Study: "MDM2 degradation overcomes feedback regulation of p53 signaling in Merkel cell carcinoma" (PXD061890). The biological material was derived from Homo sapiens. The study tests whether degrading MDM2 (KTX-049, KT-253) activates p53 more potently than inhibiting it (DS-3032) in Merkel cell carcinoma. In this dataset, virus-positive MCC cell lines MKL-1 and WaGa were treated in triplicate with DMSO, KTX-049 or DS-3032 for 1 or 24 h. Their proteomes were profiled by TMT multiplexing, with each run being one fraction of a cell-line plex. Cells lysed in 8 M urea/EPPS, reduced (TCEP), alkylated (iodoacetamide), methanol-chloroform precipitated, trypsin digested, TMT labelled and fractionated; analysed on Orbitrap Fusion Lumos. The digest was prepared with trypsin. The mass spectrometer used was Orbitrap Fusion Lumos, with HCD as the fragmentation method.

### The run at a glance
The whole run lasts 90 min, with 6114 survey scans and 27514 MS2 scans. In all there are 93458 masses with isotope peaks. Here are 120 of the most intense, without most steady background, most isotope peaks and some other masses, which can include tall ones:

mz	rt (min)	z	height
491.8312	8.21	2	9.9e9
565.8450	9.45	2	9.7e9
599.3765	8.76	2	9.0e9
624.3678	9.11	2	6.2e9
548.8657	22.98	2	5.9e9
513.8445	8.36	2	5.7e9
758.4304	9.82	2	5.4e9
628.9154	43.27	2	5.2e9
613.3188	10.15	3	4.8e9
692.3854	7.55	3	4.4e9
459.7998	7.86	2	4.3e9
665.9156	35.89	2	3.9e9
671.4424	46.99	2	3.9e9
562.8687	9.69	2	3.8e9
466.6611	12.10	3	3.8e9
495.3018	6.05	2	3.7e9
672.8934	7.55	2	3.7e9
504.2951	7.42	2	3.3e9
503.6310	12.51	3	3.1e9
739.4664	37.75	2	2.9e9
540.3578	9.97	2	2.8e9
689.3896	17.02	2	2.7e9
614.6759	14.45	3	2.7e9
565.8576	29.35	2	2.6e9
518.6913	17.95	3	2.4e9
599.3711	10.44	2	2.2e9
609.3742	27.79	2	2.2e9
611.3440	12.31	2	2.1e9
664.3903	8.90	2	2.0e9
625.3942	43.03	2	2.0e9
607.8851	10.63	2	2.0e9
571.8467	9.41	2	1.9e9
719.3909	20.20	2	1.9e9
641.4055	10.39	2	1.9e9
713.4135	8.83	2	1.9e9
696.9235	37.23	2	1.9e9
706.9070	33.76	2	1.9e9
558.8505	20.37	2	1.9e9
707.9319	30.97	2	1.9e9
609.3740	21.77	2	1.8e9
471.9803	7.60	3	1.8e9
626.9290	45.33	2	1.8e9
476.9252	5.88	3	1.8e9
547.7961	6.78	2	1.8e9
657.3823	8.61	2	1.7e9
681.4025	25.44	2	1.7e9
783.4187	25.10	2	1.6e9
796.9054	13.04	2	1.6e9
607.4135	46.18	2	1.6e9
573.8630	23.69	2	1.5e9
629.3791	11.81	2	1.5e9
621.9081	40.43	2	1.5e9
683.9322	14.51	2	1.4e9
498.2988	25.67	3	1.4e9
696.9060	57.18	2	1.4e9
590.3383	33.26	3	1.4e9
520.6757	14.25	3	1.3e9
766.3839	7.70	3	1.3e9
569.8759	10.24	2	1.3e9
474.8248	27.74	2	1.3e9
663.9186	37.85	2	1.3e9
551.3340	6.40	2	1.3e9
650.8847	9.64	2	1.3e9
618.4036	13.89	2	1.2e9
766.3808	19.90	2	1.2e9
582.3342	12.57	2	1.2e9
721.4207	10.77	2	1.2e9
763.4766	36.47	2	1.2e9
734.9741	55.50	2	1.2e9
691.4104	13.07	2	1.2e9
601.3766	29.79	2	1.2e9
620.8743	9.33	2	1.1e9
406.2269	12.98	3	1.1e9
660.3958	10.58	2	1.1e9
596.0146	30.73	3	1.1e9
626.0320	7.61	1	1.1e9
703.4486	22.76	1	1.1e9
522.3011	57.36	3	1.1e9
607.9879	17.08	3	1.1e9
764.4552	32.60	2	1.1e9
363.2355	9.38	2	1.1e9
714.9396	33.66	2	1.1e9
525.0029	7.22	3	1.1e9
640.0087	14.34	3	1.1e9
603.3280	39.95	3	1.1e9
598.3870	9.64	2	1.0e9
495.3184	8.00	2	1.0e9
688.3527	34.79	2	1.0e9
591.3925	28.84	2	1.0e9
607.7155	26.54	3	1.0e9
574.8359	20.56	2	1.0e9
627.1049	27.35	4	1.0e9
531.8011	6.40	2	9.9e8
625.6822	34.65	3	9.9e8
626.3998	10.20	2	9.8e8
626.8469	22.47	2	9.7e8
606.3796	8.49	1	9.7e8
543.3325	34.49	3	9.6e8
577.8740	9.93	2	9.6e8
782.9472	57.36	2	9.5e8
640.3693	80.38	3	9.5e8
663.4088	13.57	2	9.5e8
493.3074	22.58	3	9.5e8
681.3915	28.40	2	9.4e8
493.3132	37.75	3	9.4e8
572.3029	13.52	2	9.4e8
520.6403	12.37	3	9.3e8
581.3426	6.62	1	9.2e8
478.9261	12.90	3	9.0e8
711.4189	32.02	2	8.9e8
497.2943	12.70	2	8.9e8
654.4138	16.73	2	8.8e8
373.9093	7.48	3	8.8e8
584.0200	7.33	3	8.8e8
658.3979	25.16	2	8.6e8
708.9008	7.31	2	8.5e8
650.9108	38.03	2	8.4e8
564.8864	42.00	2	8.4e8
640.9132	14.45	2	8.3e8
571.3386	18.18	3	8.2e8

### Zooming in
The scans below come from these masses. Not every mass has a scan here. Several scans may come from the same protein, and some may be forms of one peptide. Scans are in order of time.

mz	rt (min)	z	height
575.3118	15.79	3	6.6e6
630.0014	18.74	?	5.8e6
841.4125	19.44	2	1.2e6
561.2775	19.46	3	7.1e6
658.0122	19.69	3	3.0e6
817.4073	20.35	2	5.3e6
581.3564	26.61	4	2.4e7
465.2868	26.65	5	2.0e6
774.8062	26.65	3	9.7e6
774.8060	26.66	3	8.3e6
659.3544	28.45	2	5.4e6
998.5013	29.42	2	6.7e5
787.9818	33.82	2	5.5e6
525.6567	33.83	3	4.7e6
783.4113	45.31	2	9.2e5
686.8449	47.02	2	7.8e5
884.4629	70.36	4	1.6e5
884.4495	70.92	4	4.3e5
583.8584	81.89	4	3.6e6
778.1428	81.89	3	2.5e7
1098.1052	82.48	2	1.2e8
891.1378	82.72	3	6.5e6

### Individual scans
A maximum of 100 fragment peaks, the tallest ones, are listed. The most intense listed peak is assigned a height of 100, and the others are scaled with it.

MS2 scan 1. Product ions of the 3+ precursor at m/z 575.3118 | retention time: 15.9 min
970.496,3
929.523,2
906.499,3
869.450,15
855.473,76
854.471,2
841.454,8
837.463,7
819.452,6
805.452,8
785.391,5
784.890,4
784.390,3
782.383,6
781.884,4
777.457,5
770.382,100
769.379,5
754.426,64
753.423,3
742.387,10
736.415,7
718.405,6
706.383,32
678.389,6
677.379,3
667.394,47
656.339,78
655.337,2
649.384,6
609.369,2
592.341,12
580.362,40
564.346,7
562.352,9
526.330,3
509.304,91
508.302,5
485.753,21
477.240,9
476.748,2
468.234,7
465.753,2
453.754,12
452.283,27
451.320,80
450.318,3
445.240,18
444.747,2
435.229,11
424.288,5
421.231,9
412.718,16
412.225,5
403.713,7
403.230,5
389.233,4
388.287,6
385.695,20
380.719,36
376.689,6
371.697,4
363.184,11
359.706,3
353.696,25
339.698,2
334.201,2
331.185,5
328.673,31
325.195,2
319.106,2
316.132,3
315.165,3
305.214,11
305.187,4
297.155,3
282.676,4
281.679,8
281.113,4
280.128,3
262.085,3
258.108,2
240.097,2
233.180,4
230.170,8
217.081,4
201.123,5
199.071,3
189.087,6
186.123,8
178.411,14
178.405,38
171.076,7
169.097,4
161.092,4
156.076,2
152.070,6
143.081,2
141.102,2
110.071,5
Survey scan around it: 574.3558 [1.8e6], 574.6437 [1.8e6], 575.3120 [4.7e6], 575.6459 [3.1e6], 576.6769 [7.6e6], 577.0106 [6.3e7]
Explained peaks: 451.320 = y1 | 580.362 = y2 | 667.394 = y3 | 334.201 = y3^2 | 754.426 = y4 | 855.473 = y5 | 452.283 = b1 | 509.304 = b2 | 656.339 = b3 | 770.382 = b4 | 869.450 = b5 | 970.496 = b6 | 562.352 = y2-H2O | 281.679 = y2-H2O^2 | 649.384 = y3-H2O | 325.195 = y3-H2O^2 | 736.415 = y4-H2O | 837.463 = y5-H2O | 592.341 = b3-CH4SO | 706.383 = b4-CH4SO | 805.452 = b5-CH4SO | 906.499 = b6-CH4SO | 424.288 = a1 | 742.387 = a4 | 841.454 = a5 | 161.092 = internal TS-CO | 171.076 = internal TS-H2O | 189.087 = internal TS | 199.071 = internal SE-H2O | 201.123 = internal VT | 217.081 = internal SE | 262.085 = internal M(+15.99)N | 297.155 = internal NVT-H2O | 315.165 = internal NVT | 319.106 = internal GM(+15.99)N | 305.214 = tag ion
Proposed sequence: (+304.21)-FGM(+15.99)NVTSSEK(+304.21), high, 99%
Protein: Phosphatidylinositol-3,5-bisphosphate 3-phosphatase MTMR14 (MTMR14, Q8NCE2)

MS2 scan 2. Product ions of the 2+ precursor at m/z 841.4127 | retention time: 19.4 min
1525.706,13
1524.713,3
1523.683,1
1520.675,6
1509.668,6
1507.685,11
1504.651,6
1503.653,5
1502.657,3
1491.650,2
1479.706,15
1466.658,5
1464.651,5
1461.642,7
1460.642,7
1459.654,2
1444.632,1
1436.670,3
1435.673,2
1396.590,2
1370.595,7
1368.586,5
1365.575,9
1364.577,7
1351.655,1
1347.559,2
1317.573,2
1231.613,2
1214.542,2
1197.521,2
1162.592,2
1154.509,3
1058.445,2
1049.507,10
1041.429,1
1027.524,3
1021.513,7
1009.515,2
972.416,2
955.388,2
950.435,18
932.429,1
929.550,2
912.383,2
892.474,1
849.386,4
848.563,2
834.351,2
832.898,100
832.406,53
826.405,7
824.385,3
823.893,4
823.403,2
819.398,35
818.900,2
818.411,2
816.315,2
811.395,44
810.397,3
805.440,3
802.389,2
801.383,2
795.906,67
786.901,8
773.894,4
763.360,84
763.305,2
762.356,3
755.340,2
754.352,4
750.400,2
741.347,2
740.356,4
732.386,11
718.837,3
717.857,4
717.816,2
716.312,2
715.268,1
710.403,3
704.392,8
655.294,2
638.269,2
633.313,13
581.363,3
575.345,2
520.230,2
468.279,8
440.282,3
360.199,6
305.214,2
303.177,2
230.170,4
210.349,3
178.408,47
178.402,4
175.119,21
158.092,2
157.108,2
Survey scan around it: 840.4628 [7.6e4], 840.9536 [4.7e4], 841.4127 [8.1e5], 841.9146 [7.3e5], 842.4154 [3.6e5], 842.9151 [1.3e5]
Explained peaks: 175.119 = y1 | 303.177 = y3 | 360.199 = y4 | 520.230 = y5 | 633.313 = y6 | 762.356 = y7 | 849.386 = y8 | 950.435 = y9 | 1214.542 = y11 | 468.279 = b1 | 581.363 = b2 | 732.386 = b3 | 1049.507 = b6 | 1162.592 = b7 | 1436.670 = b10 | 157.108 = y1-H2O | 158.092 = y1-NH3 | 932.429 = y9-H2O | 1197.521 = y11-NH3 | 440.282 = a1 | 704.392 = a3 | 1021.513 = a6 | 832.406 = prec-H2O^2 | 832.898 = prec-NH3^2 | 305.214 = tag ion
Proposed sequence: (+304.21)-YIETSELC(+57.02)GGAR with a sodium ion in place of a proton (+21.982 Da); the site is not settled, fairly high, 90%
Protein: Dynamin-1-like protein (DNM1L, O00429)

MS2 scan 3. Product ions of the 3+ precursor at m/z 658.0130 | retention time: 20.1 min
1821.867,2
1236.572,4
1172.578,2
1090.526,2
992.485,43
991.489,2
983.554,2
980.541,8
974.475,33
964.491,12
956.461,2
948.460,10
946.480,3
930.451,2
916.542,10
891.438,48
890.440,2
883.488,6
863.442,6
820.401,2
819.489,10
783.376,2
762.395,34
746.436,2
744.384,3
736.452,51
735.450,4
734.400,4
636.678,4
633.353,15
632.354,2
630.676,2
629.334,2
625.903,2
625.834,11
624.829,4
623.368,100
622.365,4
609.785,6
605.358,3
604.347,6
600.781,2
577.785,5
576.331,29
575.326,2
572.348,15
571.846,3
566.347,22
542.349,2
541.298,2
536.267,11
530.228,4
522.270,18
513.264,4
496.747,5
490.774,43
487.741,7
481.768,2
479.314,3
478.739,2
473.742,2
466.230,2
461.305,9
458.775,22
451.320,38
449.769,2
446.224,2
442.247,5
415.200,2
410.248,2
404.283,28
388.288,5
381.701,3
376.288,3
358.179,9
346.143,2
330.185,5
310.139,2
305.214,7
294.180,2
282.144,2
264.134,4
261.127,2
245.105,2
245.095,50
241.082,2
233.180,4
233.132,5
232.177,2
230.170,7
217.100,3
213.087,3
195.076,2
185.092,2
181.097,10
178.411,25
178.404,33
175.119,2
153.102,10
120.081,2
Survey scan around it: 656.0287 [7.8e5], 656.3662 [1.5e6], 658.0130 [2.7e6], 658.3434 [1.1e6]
Explained peaks: 451.320 = y1 | 566.347 = y2 | 623.368 = y3 | 736.452 = y4 | 883.488 = y5 | 442.247 = y5^2 | 980.541 = y6 | 490.774 = y6^2 | 541.298 = y7^2 | 404.283 = b1 | 461.305 = b2 | 576.331 = b3 | 633.353 = b4 | 762.395 = b5 | 891.438 = b6 | 992.485 = b7 | 1236.572 = b9 | 605.358 = y3-H2O | 819.489 = y5-CH4SO | 410.248 = y5-CH4SO^2 | 916.542 = y6-CH4SO | 458.775 = y6-CH4SO^2 | 481.768 = y6-H2O^2 | 744.384 = b5-H2O | 974.475 = b7-H2O | 1172.578 = b9-CH4SO | 376.288 = a1 | 734.400 = a5 | 863.442 = a6 | 964.491 = a7 | 636.678 = prec-CH4SO^3 | 217.100 = internal PM(+15.99)-CO | 233.132 = internal M(+15.99)I-CO | 245.095 = internal PM(+15.99) | 261.127 = internal M(+15.99)I | 346.143 = internal TPM(+15.99) | 358.179 = internal PM(+15.99)I | 415.200 = internal PM(+15.99)IG | 530.228 = internal PM(+15.99)IGD | 305.214 = tag ion
Proposed sequence: (+304.21)-VGN(+0.98)GEETPM(+15.99)IGDK(+304.21), high, 99%
Protein: Peptidyl-prolyl cis-trans isomerase FKBP5 (FKBP5, Q13451)

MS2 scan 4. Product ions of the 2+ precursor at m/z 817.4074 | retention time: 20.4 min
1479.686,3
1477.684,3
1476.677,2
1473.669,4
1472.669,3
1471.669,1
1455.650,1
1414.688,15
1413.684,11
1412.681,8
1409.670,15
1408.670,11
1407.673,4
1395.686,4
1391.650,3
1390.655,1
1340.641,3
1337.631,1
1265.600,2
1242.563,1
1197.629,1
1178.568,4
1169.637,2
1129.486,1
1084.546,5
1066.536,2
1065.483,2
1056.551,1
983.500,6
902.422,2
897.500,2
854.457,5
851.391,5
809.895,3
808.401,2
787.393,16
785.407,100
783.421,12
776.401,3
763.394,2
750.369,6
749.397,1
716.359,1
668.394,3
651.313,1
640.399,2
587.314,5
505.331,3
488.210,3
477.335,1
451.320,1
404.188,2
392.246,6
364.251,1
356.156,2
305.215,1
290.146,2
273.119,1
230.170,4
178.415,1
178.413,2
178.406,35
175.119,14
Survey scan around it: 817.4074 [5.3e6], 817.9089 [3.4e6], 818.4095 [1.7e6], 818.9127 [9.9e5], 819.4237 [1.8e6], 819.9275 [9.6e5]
Explained peaks: 175.119 = y1 | 290.146 = y2 | 651.313 = y5 | 851.391 = y7 | 1129.486 = y9 | 1242.563 = y10 | 392.246 = b1 | 505.331 = b2 | 668.394 = b3 | 783.421 = b4 | 854.457 = b5 | 983.500 = b6 | 1084.546 = b7 | 1197.629 = b8 | 273.119 = y2-NH3 | 587.314 = y5-CH4SO | 716.359 = y6-CH4SO | 787.393 = y7-CH4SO | 902.422 = y8-CH4SO | 1065.483 = y9-CH4SO | 1178.568 = y10-CH4SO | 1066.536 = b7-H2O | 364.251 = a1 | 477.335 = a2 | 640.399 = a3 | 1056.551 = a7 | 1169.637 = a8 | 785.407 = prec-CH4SO^2 | 808.401 = prec-H2O^2 | 305.215 = tag ion
Proposed sequence: (+304.21)-SLYDAETLM(+15.99)DR, high, 99%
Protein: Protein cereblon (CRBN, Q96SW2)

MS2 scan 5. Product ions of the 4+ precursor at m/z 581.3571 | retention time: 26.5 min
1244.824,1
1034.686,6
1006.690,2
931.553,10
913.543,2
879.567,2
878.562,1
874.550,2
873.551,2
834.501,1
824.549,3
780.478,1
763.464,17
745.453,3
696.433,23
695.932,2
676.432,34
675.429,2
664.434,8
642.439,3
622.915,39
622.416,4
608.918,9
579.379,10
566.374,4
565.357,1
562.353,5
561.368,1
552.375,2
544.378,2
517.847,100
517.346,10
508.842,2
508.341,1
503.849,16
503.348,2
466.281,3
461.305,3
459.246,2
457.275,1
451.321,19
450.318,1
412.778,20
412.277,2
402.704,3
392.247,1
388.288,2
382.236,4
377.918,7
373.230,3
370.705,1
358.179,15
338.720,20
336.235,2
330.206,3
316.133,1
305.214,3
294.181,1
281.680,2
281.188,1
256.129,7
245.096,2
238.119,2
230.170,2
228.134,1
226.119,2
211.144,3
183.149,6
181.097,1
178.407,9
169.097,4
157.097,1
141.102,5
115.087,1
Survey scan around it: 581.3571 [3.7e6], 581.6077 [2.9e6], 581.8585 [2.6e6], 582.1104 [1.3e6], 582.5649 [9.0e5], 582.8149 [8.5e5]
Explained peaks: 451.321 = y1 | 579.379 = y2 | 676.432 = y3 | 338.720 = y3^2 | 763.464 = y4 | 382.236 = y4^2 | 834.501 = y5 | 931.553 = y6 | 466.281 = y6^2 | 392.247 = b1 | 824.549 = b2 | 412.778 = b2^2 | 461.305 = b3^2 | 1034.686 = b4 | 517.847 = b4^2 | 566.374 = b5^2 | 1244.824 = b6 | 622.915 = b6^2 | 696.433 = b7^2 | 780.478 = b9^2 | 561.368 = y2-H2O | 562.353 = y2-NH3 | 281.680 = y2-NH3^2 | 330.206 = y3-NH3^2 | 745.453 = y4-H2O | 373.230 = y4-H2O^2 | 913.543 = y6-H2O | 457.275 = y6-H2O^2 | 508.842 = b4-H2O^2 | 1006.690 = a4 | 565.357 = prec-CH4SO^4 | 141.102 = internal PA-CO | 169.097 = internal PA | 183.149 = internal PI-CO | 211.144 = internal PI | 226.119 = internal PQ | 238.119 = internal PAS-H2O | 245.096 = internal M(+15.99)P | 256.129 = internal PAS | 316.133 = internal M(+15.99)PA | 358.179 = internal PIM(+15.99) | 305.214 = tag ion
Proposed sequence: (+304.21)-SK(+304.21)PIPIM(+15.99)PASPQK(+304.21), high, 99%
Protein: Dynamin-1-like protein (DNM1L, O00429)

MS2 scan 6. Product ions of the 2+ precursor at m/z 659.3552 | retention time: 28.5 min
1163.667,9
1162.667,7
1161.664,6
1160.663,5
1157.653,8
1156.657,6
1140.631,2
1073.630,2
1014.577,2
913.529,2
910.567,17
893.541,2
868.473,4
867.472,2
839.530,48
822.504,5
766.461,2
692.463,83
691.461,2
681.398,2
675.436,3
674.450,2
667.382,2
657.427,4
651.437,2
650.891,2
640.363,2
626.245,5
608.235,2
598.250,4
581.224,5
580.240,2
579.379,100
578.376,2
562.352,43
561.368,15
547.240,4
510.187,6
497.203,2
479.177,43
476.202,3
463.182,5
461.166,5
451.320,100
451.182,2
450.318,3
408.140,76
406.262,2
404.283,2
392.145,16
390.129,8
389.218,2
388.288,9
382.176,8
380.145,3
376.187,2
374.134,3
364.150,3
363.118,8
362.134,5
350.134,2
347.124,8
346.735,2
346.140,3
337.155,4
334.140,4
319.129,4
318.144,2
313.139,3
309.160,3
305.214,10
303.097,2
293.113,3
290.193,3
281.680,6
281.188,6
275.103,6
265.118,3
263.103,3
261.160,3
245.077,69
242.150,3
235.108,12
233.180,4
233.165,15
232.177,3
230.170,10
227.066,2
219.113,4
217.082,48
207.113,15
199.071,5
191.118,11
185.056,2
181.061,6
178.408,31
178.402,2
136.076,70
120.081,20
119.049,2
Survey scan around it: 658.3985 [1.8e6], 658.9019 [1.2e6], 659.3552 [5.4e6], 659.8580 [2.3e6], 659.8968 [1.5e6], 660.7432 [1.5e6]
Explained peaks: 451.320 = y1 | 579.379 = y2 | 692.463 = y3 | 839.530 = y4 | 910.567 = y5 | 1073.630 = y6 | 245.077 = b2 | 408.140 = b3 | 479.177 = b4 | 626.245 = b5 | 561.368 = y2-H2O | 562.352 = y2-NH3 | 674.450 = y3-H2O | 675.436 = y3-NH3 | 822.504 = y4-NH3 | 893.541 = y5-NH3 | 227.066 = b2-H2O | 390.129 = b3-H2O | 461.166 = b4-H2O | 608.235 = b5-H2O | 217.082 = a2 | 380.145 = a3 | 451.182 = a4 | 598.250 = a5 | 191.118 = internal AF-CO | 207.113 = internal YA-CO | 219.113 = internal AF | 233.165 = internal FL-CO | 235.108 = internal YA | 242.150 = internal LQ | 261.160 = internal FL | 265.118 = internal EY-CO | 275.103 = internal EY-H2O | 293.113 = internal EY | 346.140 = internal EYA-H2O | 364.150 = internal EYA | 382.176 = internal YAF | 389.218 = internal FLQ | 120.081 = imm. F | 136.076 = imm. Y | 305.214 = tag ion
Proposed sequence: DEYAFLQK(+304.21), high, 99%
Protein: Dynamin-1-like protein (DNM1L, O00429)

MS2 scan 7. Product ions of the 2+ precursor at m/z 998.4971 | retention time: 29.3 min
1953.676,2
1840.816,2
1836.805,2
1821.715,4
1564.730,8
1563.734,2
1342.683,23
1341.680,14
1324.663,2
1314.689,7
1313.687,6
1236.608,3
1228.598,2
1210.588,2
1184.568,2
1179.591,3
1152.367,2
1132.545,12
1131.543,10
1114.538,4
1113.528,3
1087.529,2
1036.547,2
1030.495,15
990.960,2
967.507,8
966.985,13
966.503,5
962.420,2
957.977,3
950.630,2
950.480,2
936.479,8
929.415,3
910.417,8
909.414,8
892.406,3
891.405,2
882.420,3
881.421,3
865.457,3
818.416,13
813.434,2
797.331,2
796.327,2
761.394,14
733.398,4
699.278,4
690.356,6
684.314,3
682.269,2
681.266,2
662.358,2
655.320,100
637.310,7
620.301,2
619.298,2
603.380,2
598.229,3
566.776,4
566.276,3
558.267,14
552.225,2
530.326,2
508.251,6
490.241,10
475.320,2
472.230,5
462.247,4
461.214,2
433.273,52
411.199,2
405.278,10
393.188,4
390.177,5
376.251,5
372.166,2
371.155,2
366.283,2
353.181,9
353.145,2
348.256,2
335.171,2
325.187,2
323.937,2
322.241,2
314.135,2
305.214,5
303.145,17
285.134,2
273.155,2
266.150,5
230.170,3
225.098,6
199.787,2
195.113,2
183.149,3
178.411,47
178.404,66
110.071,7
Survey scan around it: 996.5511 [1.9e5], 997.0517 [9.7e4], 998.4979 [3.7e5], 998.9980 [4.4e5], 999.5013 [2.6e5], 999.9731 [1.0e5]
Explained peaks: 303.145 = y2 | 390.177 = y3 | 461.214 = y4 | 558.267 = y5 | 655.320 = y6 | 865.457 = y8 | 966.503 = y9 | 1563.734 = y15 | 433.273 = b1 | 530.326 = b2 | 690.356 = b3 | 761.394 = b4 | 818.416 = b5 | 1030.495 = b7 | 1131.543 = b8 | 1228.598 = b9 | 1341.680 = b10 | 285.134 = y2-H2O | 372.166 = y3-H2O | 637.310 = y6-H2O | 1113.528 = b8-H2O | 1210.588 = b9-H2O | 1324.663 = b10-NH3 | 405.278 = a1 | 662.358 = a3 | 733.398 = a4 | 1313.687 = a10 | 195.113 = internal PP | 225.098 = internal SH | 266.150 = internal PPA | 314.135 = internal PDT | 353.181 = internal PPAS | 371.155 = internal GPDT | 393.188 = internal PASH | 490.241 = internal PPASH | 598.229 = internal PC(+57.02)AGPD | 110.071 = imm. H | 305.214 = tag ion | 1132.545 = b8+i | 1314.689 = a10+i
Proposed sequence: (+304.21)-QPC(+57.02)AGPDTPIPPASHF, high, 99%
Protein: Inositol polyphosphate 5-phosphatase K (INPP5K, Q9BT40)

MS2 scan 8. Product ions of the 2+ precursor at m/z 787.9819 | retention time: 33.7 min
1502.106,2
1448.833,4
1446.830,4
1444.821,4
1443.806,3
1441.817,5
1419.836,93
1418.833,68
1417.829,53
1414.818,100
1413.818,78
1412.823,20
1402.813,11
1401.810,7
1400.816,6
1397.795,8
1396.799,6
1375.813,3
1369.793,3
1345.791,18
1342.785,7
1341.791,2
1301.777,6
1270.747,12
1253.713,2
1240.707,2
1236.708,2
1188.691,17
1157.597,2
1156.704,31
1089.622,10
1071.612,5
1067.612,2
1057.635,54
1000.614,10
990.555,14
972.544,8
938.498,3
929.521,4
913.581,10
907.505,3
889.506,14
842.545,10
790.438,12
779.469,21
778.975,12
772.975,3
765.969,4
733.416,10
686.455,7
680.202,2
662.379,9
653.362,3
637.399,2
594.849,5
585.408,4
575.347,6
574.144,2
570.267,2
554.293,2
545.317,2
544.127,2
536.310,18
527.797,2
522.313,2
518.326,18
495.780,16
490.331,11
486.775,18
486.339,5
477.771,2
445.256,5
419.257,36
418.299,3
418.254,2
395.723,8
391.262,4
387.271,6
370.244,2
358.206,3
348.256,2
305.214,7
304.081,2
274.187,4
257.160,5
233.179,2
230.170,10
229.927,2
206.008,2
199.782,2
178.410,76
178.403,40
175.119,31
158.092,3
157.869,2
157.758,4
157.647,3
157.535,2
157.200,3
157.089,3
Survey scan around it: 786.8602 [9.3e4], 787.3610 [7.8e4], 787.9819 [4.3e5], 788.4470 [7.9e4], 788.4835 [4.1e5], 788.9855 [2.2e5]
Explained peaks: 175.119 = y1 | 274.187 = y2 | 387.271 = y3 | 486.339 = y4 | 585.408 = y5 | 686.455 = y6 | 842.545 = y8 | 913.581 = y9 | 1000.614 = y10 | 1057.635 = y11 | 1156.704 = y12 | 419.257 = b1 | 518.326 = b2 | 575.347 = b3 | 662.379 = b4 | 733.416 = b5 | 790.438 = b6 | 889.506 = b7 | 990.555 = b8 | 1089.622 = b9 | 1188.691 = b10 | 1301.777 = b11 | 158.092 = y1-NH3 | 257.160 = y2-NH3 | 370.244 = y3-NH3 | 972.544 = b8-H2O | 1071.612 = b9-H2O | 391.262 = a1 | 490.331 = a2 | 778.975 = prec-H2O^2 | 779.469 = prec-NH3^2 | 305.214 = tag ion
Proposed sequence: (+304.21)-NVGSAGVTVVIVR, high, 99%
Protein: Phosphoserine aminotransferase (PSAT1, Q9Y617)

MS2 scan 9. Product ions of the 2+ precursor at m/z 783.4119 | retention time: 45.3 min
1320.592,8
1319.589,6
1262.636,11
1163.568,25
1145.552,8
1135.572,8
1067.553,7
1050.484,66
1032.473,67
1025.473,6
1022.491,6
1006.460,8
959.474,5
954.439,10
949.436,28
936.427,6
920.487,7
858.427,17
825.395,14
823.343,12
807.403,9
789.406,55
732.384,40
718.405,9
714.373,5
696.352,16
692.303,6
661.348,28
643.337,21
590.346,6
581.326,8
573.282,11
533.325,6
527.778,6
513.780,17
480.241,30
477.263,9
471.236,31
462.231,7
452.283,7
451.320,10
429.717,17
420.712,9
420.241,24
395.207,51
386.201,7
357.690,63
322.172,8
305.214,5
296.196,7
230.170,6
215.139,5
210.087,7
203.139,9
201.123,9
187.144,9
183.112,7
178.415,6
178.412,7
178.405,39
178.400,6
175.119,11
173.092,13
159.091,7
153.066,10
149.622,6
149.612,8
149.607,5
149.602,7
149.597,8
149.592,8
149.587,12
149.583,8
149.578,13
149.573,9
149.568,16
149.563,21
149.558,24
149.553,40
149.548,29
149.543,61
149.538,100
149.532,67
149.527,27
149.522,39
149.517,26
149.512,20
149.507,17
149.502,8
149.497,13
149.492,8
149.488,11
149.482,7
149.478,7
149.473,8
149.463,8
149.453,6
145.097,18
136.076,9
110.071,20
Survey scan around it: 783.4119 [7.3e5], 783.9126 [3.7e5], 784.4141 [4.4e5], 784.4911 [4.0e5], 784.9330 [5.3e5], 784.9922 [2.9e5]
Explained peaks: none made
Proposed sequence: unassigned
Seems to contain ions of: (+304.21)-FEDEEAQAVYWHSSAHIMGEAMER [z=4] - 175.119 = y1 | 581.326 = b2 | 692.303 = y6 | 696.352 = b3 | 823.343 = y7 | 825.395 = b4 | 936.427 = y8 | 954.439 = b5 | 1025.473 = b6

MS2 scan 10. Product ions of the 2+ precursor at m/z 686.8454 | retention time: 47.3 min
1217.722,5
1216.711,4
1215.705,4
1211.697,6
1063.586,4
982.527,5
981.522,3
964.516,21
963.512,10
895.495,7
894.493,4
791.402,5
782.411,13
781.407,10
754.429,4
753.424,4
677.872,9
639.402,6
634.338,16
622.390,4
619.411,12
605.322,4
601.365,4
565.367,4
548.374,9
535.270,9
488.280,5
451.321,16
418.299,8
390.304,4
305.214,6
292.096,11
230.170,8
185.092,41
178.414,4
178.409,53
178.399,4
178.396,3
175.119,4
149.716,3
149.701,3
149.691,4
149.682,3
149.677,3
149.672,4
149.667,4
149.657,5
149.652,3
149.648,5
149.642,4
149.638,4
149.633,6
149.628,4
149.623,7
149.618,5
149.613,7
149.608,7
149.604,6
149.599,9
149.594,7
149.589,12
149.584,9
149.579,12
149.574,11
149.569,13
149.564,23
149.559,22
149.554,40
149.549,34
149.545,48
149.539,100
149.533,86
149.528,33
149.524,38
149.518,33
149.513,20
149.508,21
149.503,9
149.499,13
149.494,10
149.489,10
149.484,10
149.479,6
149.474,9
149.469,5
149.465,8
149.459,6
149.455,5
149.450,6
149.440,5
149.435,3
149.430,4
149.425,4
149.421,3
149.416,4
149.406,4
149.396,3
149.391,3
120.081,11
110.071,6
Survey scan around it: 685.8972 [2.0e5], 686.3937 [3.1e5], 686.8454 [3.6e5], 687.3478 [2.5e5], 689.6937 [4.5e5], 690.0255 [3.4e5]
Explained peaks: none made
Proposed sequence: unidentified

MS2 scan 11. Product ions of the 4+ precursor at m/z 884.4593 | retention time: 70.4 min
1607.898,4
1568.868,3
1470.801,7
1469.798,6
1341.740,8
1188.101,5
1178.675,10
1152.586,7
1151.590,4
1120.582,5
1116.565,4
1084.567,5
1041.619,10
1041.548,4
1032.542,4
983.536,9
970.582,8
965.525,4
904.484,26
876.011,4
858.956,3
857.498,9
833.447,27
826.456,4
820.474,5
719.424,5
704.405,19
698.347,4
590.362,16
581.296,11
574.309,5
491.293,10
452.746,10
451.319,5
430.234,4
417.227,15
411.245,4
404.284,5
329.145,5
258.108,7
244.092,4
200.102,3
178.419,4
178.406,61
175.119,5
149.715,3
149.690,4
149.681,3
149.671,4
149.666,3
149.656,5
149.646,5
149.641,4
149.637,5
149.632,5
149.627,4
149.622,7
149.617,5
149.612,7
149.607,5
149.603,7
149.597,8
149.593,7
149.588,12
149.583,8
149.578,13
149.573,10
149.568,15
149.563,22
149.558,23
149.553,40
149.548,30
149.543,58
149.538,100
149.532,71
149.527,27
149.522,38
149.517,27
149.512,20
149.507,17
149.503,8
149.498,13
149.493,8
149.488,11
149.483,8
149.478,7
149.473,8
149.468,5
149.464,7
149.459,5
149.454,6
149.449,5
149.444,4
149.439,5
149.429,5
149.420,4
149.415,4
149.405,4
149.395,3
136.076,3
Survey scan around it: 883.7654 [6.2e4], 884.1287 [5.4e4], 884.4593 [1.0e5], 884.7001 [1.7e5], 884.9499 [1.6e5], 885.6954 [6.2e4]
Explained peaks: 175.119 = y1 | 411.245 = y3 | 574.309 = y4 | 857.498 = y7 | 970.582 = y8 | 1041.619 = y9 | 1178.675 = y10 | 1341.740 = y11 | 1469.798 = y12 | 1568.868 = y13 | 1116.565 = y19^2 | 491.293 = b1 | 590.362 = b2 | 704.405 = b3 | 833.447 = b4 | 904.484 = b5 | 1032.542 = b6 | 1084.567 = y19-CH4SO^2 | 136.076 = imm. Y | 1470.801 = y12+i
Proposed sequence: (+304.21)-WVNEAQEAASSDNIM(+15.99)VQYHALGLLYHVR, fairly high, 90%
Protein: Coatomer subunit gamma-1 (COPG1, Q9Y678)

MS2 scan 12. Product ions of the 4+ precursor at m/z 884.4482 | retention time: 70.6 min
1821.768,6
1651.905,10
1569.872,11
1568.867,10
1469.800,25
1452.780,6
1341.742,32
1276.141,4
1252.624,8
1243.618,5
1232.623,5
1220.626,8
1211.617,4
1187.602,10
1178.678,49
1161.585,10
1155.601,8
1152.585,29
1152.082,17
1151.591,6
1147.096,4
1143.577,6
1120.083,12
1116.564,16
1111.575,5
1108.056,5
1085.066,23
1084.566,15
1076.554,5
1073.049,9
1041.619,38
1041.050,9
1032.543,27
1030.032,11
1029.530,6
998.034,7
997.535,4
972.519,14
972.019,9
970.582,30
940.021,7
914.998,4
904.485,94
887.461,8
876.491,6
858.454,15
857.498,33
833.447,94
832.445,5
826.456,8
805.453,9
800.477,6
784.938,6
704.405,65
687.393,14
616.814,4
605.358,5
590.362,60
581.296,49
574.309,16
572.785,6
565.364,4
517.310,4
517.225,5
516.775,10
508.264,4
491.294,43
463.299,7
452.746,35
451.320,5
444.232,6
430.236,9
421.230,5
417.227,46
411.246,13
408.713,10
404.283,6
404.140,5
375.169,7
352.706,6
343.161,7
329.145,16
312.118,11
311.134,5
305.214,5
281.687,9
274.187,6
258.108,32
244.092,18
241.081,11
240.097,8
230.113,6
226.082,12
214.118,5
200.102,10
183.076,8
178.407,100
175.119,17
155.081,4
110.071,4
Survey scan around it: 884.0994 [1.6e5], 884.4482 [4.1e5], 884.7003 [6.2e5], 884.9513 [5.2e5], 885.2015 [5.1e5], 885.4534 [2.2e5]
The same precursor as scan 11 and at about the same time. The peaks in common include that scan's y7, y8, y9, y10, y11, y12, y13 and y19^2.
Explained peaks: 175.119 = y1 | 274.187 = y2 | 411.246 = y3 | 574.309 = y4 | 687.393 = y5 | 800.477 = y6 | 857.498 = y7 | 970.582 = y8 | 1041.619 = y9 | 1178.678 = y10 | 1341.742 = y11 | 1469.800 = y12 | 1568.867 = y13 | 784.938 = y13^2 | 858.454 = y14^2 | 914.998 = y15^2 | 972.019 = y16^2 | 1029.530 = y17^2 | 1073.049 = y18^2 | 1116.564 = y19^2 | 1152.082 = y20^2 | 1187.602 = y21^2 | 491.294 = b1 | 590.362 = b2 | 704.405 = b3 | 833.447 = b4 | 904.485 = b5 | 1032.543 = b6 | 1161.585 = b7 | 1232.623 = b8 | 1452.780 = y12-NH3 | 1651.905 = y14-CH4SO | 826.456 = y14-CH4SO^2 | 940.021 = y16-CH4SO^2 | 997.535 = y17-CH4SO^2 | 1041.050 = y18-CH4SO^2 | 1084.566 = y19-CH4SO^2 | 1108.056 = y19-NH3^2 | 1120.083 = y20-CH4SO^2 | 1155.601 = y21-CH4SO^2 | 1243.618 = y22-NH3^2 | 887.461 = b5-NH3 | 1143.577 = b7-H2O | 463.299 = a1 | 805.453 = a4 | 876.491 = a5 | 200.102 = internal AQ | 214.118 = internal VN | 226.082 = internal NE-H2O | 230.113 = internal AAS | 240.097 = internal QE-H2O | 244.092 = internal NE | 258.108 = internal QE | 311.134 = internal EAQ-H2O | 329.145 = internal EAQ | 343.161 = internal VNE | 375.169 = internal NIM(+15.99) | 404.140 = internal SSDN | 110.071 = imm. H | 305.214 = tag ion | 972.519 = y16^2+i | 998.034 = y17-CH4SO^2+i | 1030.032 = y17^2+i | 1085.066 = y19-CH4SO^2+i | 1152.585 = y20^2+i | 1569.872 = y13+i
Proposed sequence: (+304.21)-WVNEAQEAASSDNIM(+15.99)VQYHALGLLYHVR, high, 99%
Protein: Coatomer subunit gamma-1 (COPG1, Q9Y678)

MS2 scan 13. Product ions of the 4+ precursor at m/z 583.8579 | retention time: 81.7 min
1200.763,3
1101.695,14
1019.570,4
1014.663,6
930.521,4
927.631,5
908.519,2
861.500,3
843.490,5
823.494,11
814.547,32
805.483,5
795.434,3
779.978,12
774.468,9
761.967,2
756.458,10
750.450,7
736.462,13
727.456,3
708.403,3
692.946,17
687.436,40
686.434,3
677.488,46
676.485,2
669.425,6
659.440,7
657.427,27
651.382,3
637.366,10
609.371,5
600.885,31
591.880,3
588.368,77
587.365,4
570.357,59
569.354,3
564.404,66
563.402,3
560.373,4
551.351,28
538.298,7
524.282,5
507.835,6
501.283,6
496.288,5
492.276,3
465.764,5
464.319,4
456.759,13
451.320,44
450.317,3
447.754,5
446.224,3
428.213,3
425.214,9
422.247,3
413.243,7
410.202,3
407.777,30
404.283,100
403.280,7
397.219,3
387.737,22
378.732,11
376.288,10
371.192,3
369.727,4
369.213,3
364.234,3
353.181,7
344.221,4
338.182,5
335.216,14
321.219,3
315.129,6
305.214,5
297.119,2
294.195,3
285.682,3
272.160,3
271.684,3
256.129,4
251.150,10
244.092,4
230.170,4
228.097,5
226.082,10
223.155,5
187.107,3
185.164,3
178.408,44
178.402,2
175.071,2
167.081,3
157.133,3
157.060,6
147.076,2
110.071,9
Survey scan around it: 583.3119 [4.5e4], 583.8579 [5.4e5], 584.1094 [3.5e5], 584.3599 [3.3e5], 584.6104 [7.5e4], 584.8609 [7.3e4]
Explained peaks: 451.320 = y1 | 564.404 = y2 | 677.488 = y3 | 814.547 = y4 | 407.777 = y4^2 | 927.631 = y5 | 464.319 = y5^2 | 1014.663 = y6 | 507.835 = y6^2 | 1101.695 = y7 | 551.351 = y7^2 | 1200.763 = y8 | 600.885 = y8^2 | 657.427 = y9^2 | 692.946 = y10^2 | 736.462 = y11^2 | 779.978 = y12^2 | 823.494 = y13^2 | 404.283 = b1 | 588.368 = b3 | 687.436 = b4 | 774.468 = b5 | 861.500 = b6 | 1019.570 = b8 | 591.880 = y8-H2O^2 | 727.456 = y11-H2O^2 | 570.357 = b3-H2O | 669.425 = b4-H2O | 756.458 = b5-H2O | 843.490 = b6-H2O | 930.521 = b7-H2O | 376.288 = a1 | 560.373 = a3 | 659.440 = a4 | 147.076 = internal SS-CO | 157.060 = internal SS-H2O | 175.071 = internal SS | 187.107 = internal SV | 223.155 = internal LH-CO | 251.150 = internal LH | 272.160 = internal SAL | 338.182 = internal SLH | 364.234 = internal LHL | 371.192 = internal PSVS | 425.214 = internal SSLH | 110.071 = imm. H | 305.214 = tag ion
Proposed sequence: (+304.21)-VPSVSSSALVSSLHLLK(+304.21), high, 99%
Protein: Coatomer subunit gamma-1 (COPG1, Q9Y678)

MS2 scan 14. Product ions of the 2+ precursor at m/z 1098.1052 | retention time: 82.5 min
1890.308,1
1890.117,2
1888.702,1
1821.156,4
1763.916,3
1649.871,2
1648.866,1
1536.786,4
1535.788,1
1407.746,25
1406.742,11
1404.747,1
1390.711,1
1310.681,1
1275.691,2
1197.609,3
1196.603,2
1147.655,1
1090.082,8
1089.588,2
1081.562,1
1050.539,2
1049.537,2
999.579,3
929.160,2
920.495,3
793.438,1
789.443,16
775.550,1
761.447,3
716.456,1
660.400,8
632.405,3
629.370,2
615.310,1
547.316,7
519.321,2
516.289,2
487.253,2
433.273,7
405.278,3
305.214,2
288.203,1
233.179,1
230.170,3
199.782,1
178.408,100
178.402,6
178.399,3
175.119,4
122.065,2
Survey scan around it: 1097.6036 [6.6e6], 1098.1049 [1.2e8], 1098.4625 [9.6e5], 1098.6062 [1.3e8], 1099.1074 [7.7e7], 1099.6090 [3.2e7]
Explained peaks: 175.119 = y1 | 288.203 = y2 | 516.289 = y4 | 629.370 = y5 | 920.495 = y7 | 1049.537 = y8 | 1196.603 = y9 | 1406.742 = y11 | 1535.788 = y12 | 1648.866 = y13 | 433.273 = b1 | 547.316 = b2 | 660.400 = b3 | 789.443 = b4 | 999.579 = b6 | 1275.691 = b8 | 405.278 = a1 | 519.321 = a2 | 632.405 = a3 | 761.447 = a4 | 1089.588 = prec-NH3^2 | 487.253 = internal EPLF | 615.310 = internal PLFEQ | 305.214 = tag ion | 1050.539 = y8+i | 1197.609 = y9+i | 1649.871 = y13+i
Proposed sequence: (+304.21)-QNLEPLFEQYINNLR, fairly high, 90%
Protein: Keratin, type II cytoskeletal 5 (KRT5, P13647) (or a close relative)

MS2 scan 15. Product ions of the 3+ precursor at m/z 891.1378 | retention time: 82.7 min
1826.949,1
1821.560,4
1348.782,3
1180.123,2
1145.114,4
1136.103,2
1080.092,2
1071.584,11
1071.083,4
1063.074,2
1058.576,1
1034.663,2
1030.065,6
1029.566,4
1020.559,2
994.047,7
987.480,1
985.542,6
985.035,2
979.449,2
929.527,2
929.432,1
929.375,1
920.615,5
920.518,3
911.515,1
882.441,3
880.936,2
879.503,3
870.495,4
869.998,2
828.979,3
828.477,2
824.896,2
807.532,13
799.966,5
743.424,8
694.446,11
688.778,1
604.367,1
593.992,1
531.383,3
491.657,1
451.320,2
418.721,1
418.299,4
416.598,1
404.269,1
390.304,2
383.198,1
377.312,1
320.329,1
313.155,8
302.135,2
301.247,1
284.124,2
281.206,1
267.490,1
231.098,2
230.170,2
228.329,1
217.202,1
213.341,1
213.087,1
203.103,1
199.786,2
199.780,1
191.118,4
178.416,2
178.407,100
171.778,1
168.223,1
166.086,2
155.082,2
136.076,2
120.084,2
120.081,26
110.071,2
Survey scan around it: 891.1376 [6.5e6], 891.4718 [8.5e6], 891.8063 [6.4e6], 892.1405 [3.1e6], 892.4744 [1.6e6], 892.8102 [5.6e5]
Explained peaks: 166.086 = y1 | 313.155 = y2 | 418.299 = b1 | 531.383 = b2 | 694.446 = b3 | 807.532 = b4 | 920.615 = b5 | 1034.663 = b6 | 1348.782 = b9 | 743.424 = b10^2 | 799.966 = b11^2 | 828.477 = b12^2 | 929.527 = b14^2 | 994.047 = b15^2 | 1029.566 = b16^2 | 1080.092 = b17^2 | 1180.123 = b19^2 | 869.998 = b13-H2O^2 | 870.495 = b13-NH3^2 | 920.518 = b14-H2O^2 | 985.035 = b15-H2O^2 | 985.542 = b15-NH3^2 | 1020.559 = b16-H2O^2 | 1071.083 = b17-H2O^2 | 1071.584 = b17-NH3^2 | 1136.103 = b18-NH3^2 | 390.304 = a1 | 203.103 = internal TT | 213.087 = internal TE-H2O | 231.098 = internal TE | 284.124 = internal TEA-H2O | 302.135 = internal TEA | 110.071 = imm. H | 120.081 = imm. F | 136.076 = imm. Y | 828.979 = b12^2+i | 1030.065 = b16^2+i
Proposed sequence: (+304.21)-ILYLINQGEHLGTTEATEAFF, high, 99%
Protein: Coatomer subunit gamma-1 (COPG1, Q9Y678)

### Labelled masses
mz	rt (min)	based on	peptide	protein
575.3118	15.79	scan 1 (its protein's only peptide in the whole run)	(+304.21)-FGM(+15.99)NVTSSEK(+304.21)	MTMR14 (rests on one peptide)
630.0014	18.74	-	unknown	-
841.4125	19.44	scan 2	(+304.21)-YIETSELC(+57.02)GGAR + a sodium ion in place of a proton (+21.982 Da) (site open)	DNM1L
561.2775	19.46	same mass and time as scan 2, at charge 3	(+304.21)-YIETSELC(+57.02)GGAR and a sodium ion in place of a proton (+21.982 Da), position not fixed by the fragments	DNM1L
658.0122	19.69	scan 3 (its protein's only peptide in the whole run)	(+304.21)-VGN(+0.98)GEETPM(+15.99)IGDK(+304.21)	FKBP5 (rests on one peptide)
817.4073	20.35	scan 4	(+304.21)-SLYDAETLM(+15.99)DR	CRBN
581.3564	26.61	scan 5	(+304.21)-SK(+304.21)PIPIM(+15.99)PASPQK(+304.21)	DNM1L
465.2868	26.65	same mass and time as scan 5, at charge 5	(+304.21)-SK(+304.21)PIPIM(+15.99)PASPQK(+304.21)	DNM1L
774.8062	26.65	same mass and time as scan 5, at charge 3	(+304.21)-SK(+304.21)PIPIM(+15.99)PASPQK(+304.21)	DNM1L
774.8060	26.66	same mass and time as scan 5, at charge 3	(+304.21)-SK(+304.21)PIPIM(+15.99)PASPQK(+304.21)	DNM1L
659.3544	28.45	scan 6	DEYAFLQK(+304.21)	DNM1L
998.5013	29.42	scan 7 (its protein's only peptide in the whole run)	(+304.21)-QPC(+57.02)AGPDTPIPPASHF	INPP5K (rests on one peptide)
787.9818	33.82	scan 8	(+304.21)-NVGSAGVTVVIVR	PSAT1
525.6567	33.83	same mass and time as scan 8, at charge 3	(+304.21)-NVGSAGVTVVIVR	PSAT1
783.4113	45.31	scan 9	unknown	-
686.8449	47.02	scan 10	unknown	-
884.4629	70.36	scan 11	(+304.21)-WVNEAQEAASSDNIM(+15.99)VQYHALGLLYHVR	COPG1
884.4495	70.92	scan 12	(+304.21)-WVNEAQEAASSDNIM(+15.99)VQYHALGLLYHVR	COPG1
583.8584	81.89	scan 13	(+304.21)-VPSVSSSALVSSLHLLK(+304.21)	COPG1
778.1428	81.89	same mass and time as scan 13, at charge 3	(+304.21)-VPSVSSSALVSSLHLLK(+304.21)	COPG1
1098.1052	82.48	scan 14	(+304.21)-QNLEPLFEQYINNLR	KRT5 (or a close relative)
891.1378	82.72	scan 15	(+304.21)-ILYLINQGEHLGTTEATEAFF	COPG1

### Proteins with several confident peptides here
- Scans 2, 5 and 6: 3 peptides of Dynamin-1-like protein (DNM1L, O00429). These scans cover residues 264-271, 354-365 and 607-619 of its 736 residues.
- Scans 11, 12, 13 and 15: 3 peptides of Coatomer subunit gamma-1 (COPG1, Q9Y678). These scans cover residues 51-71, 152-168 and 177-204 of its 874 residues.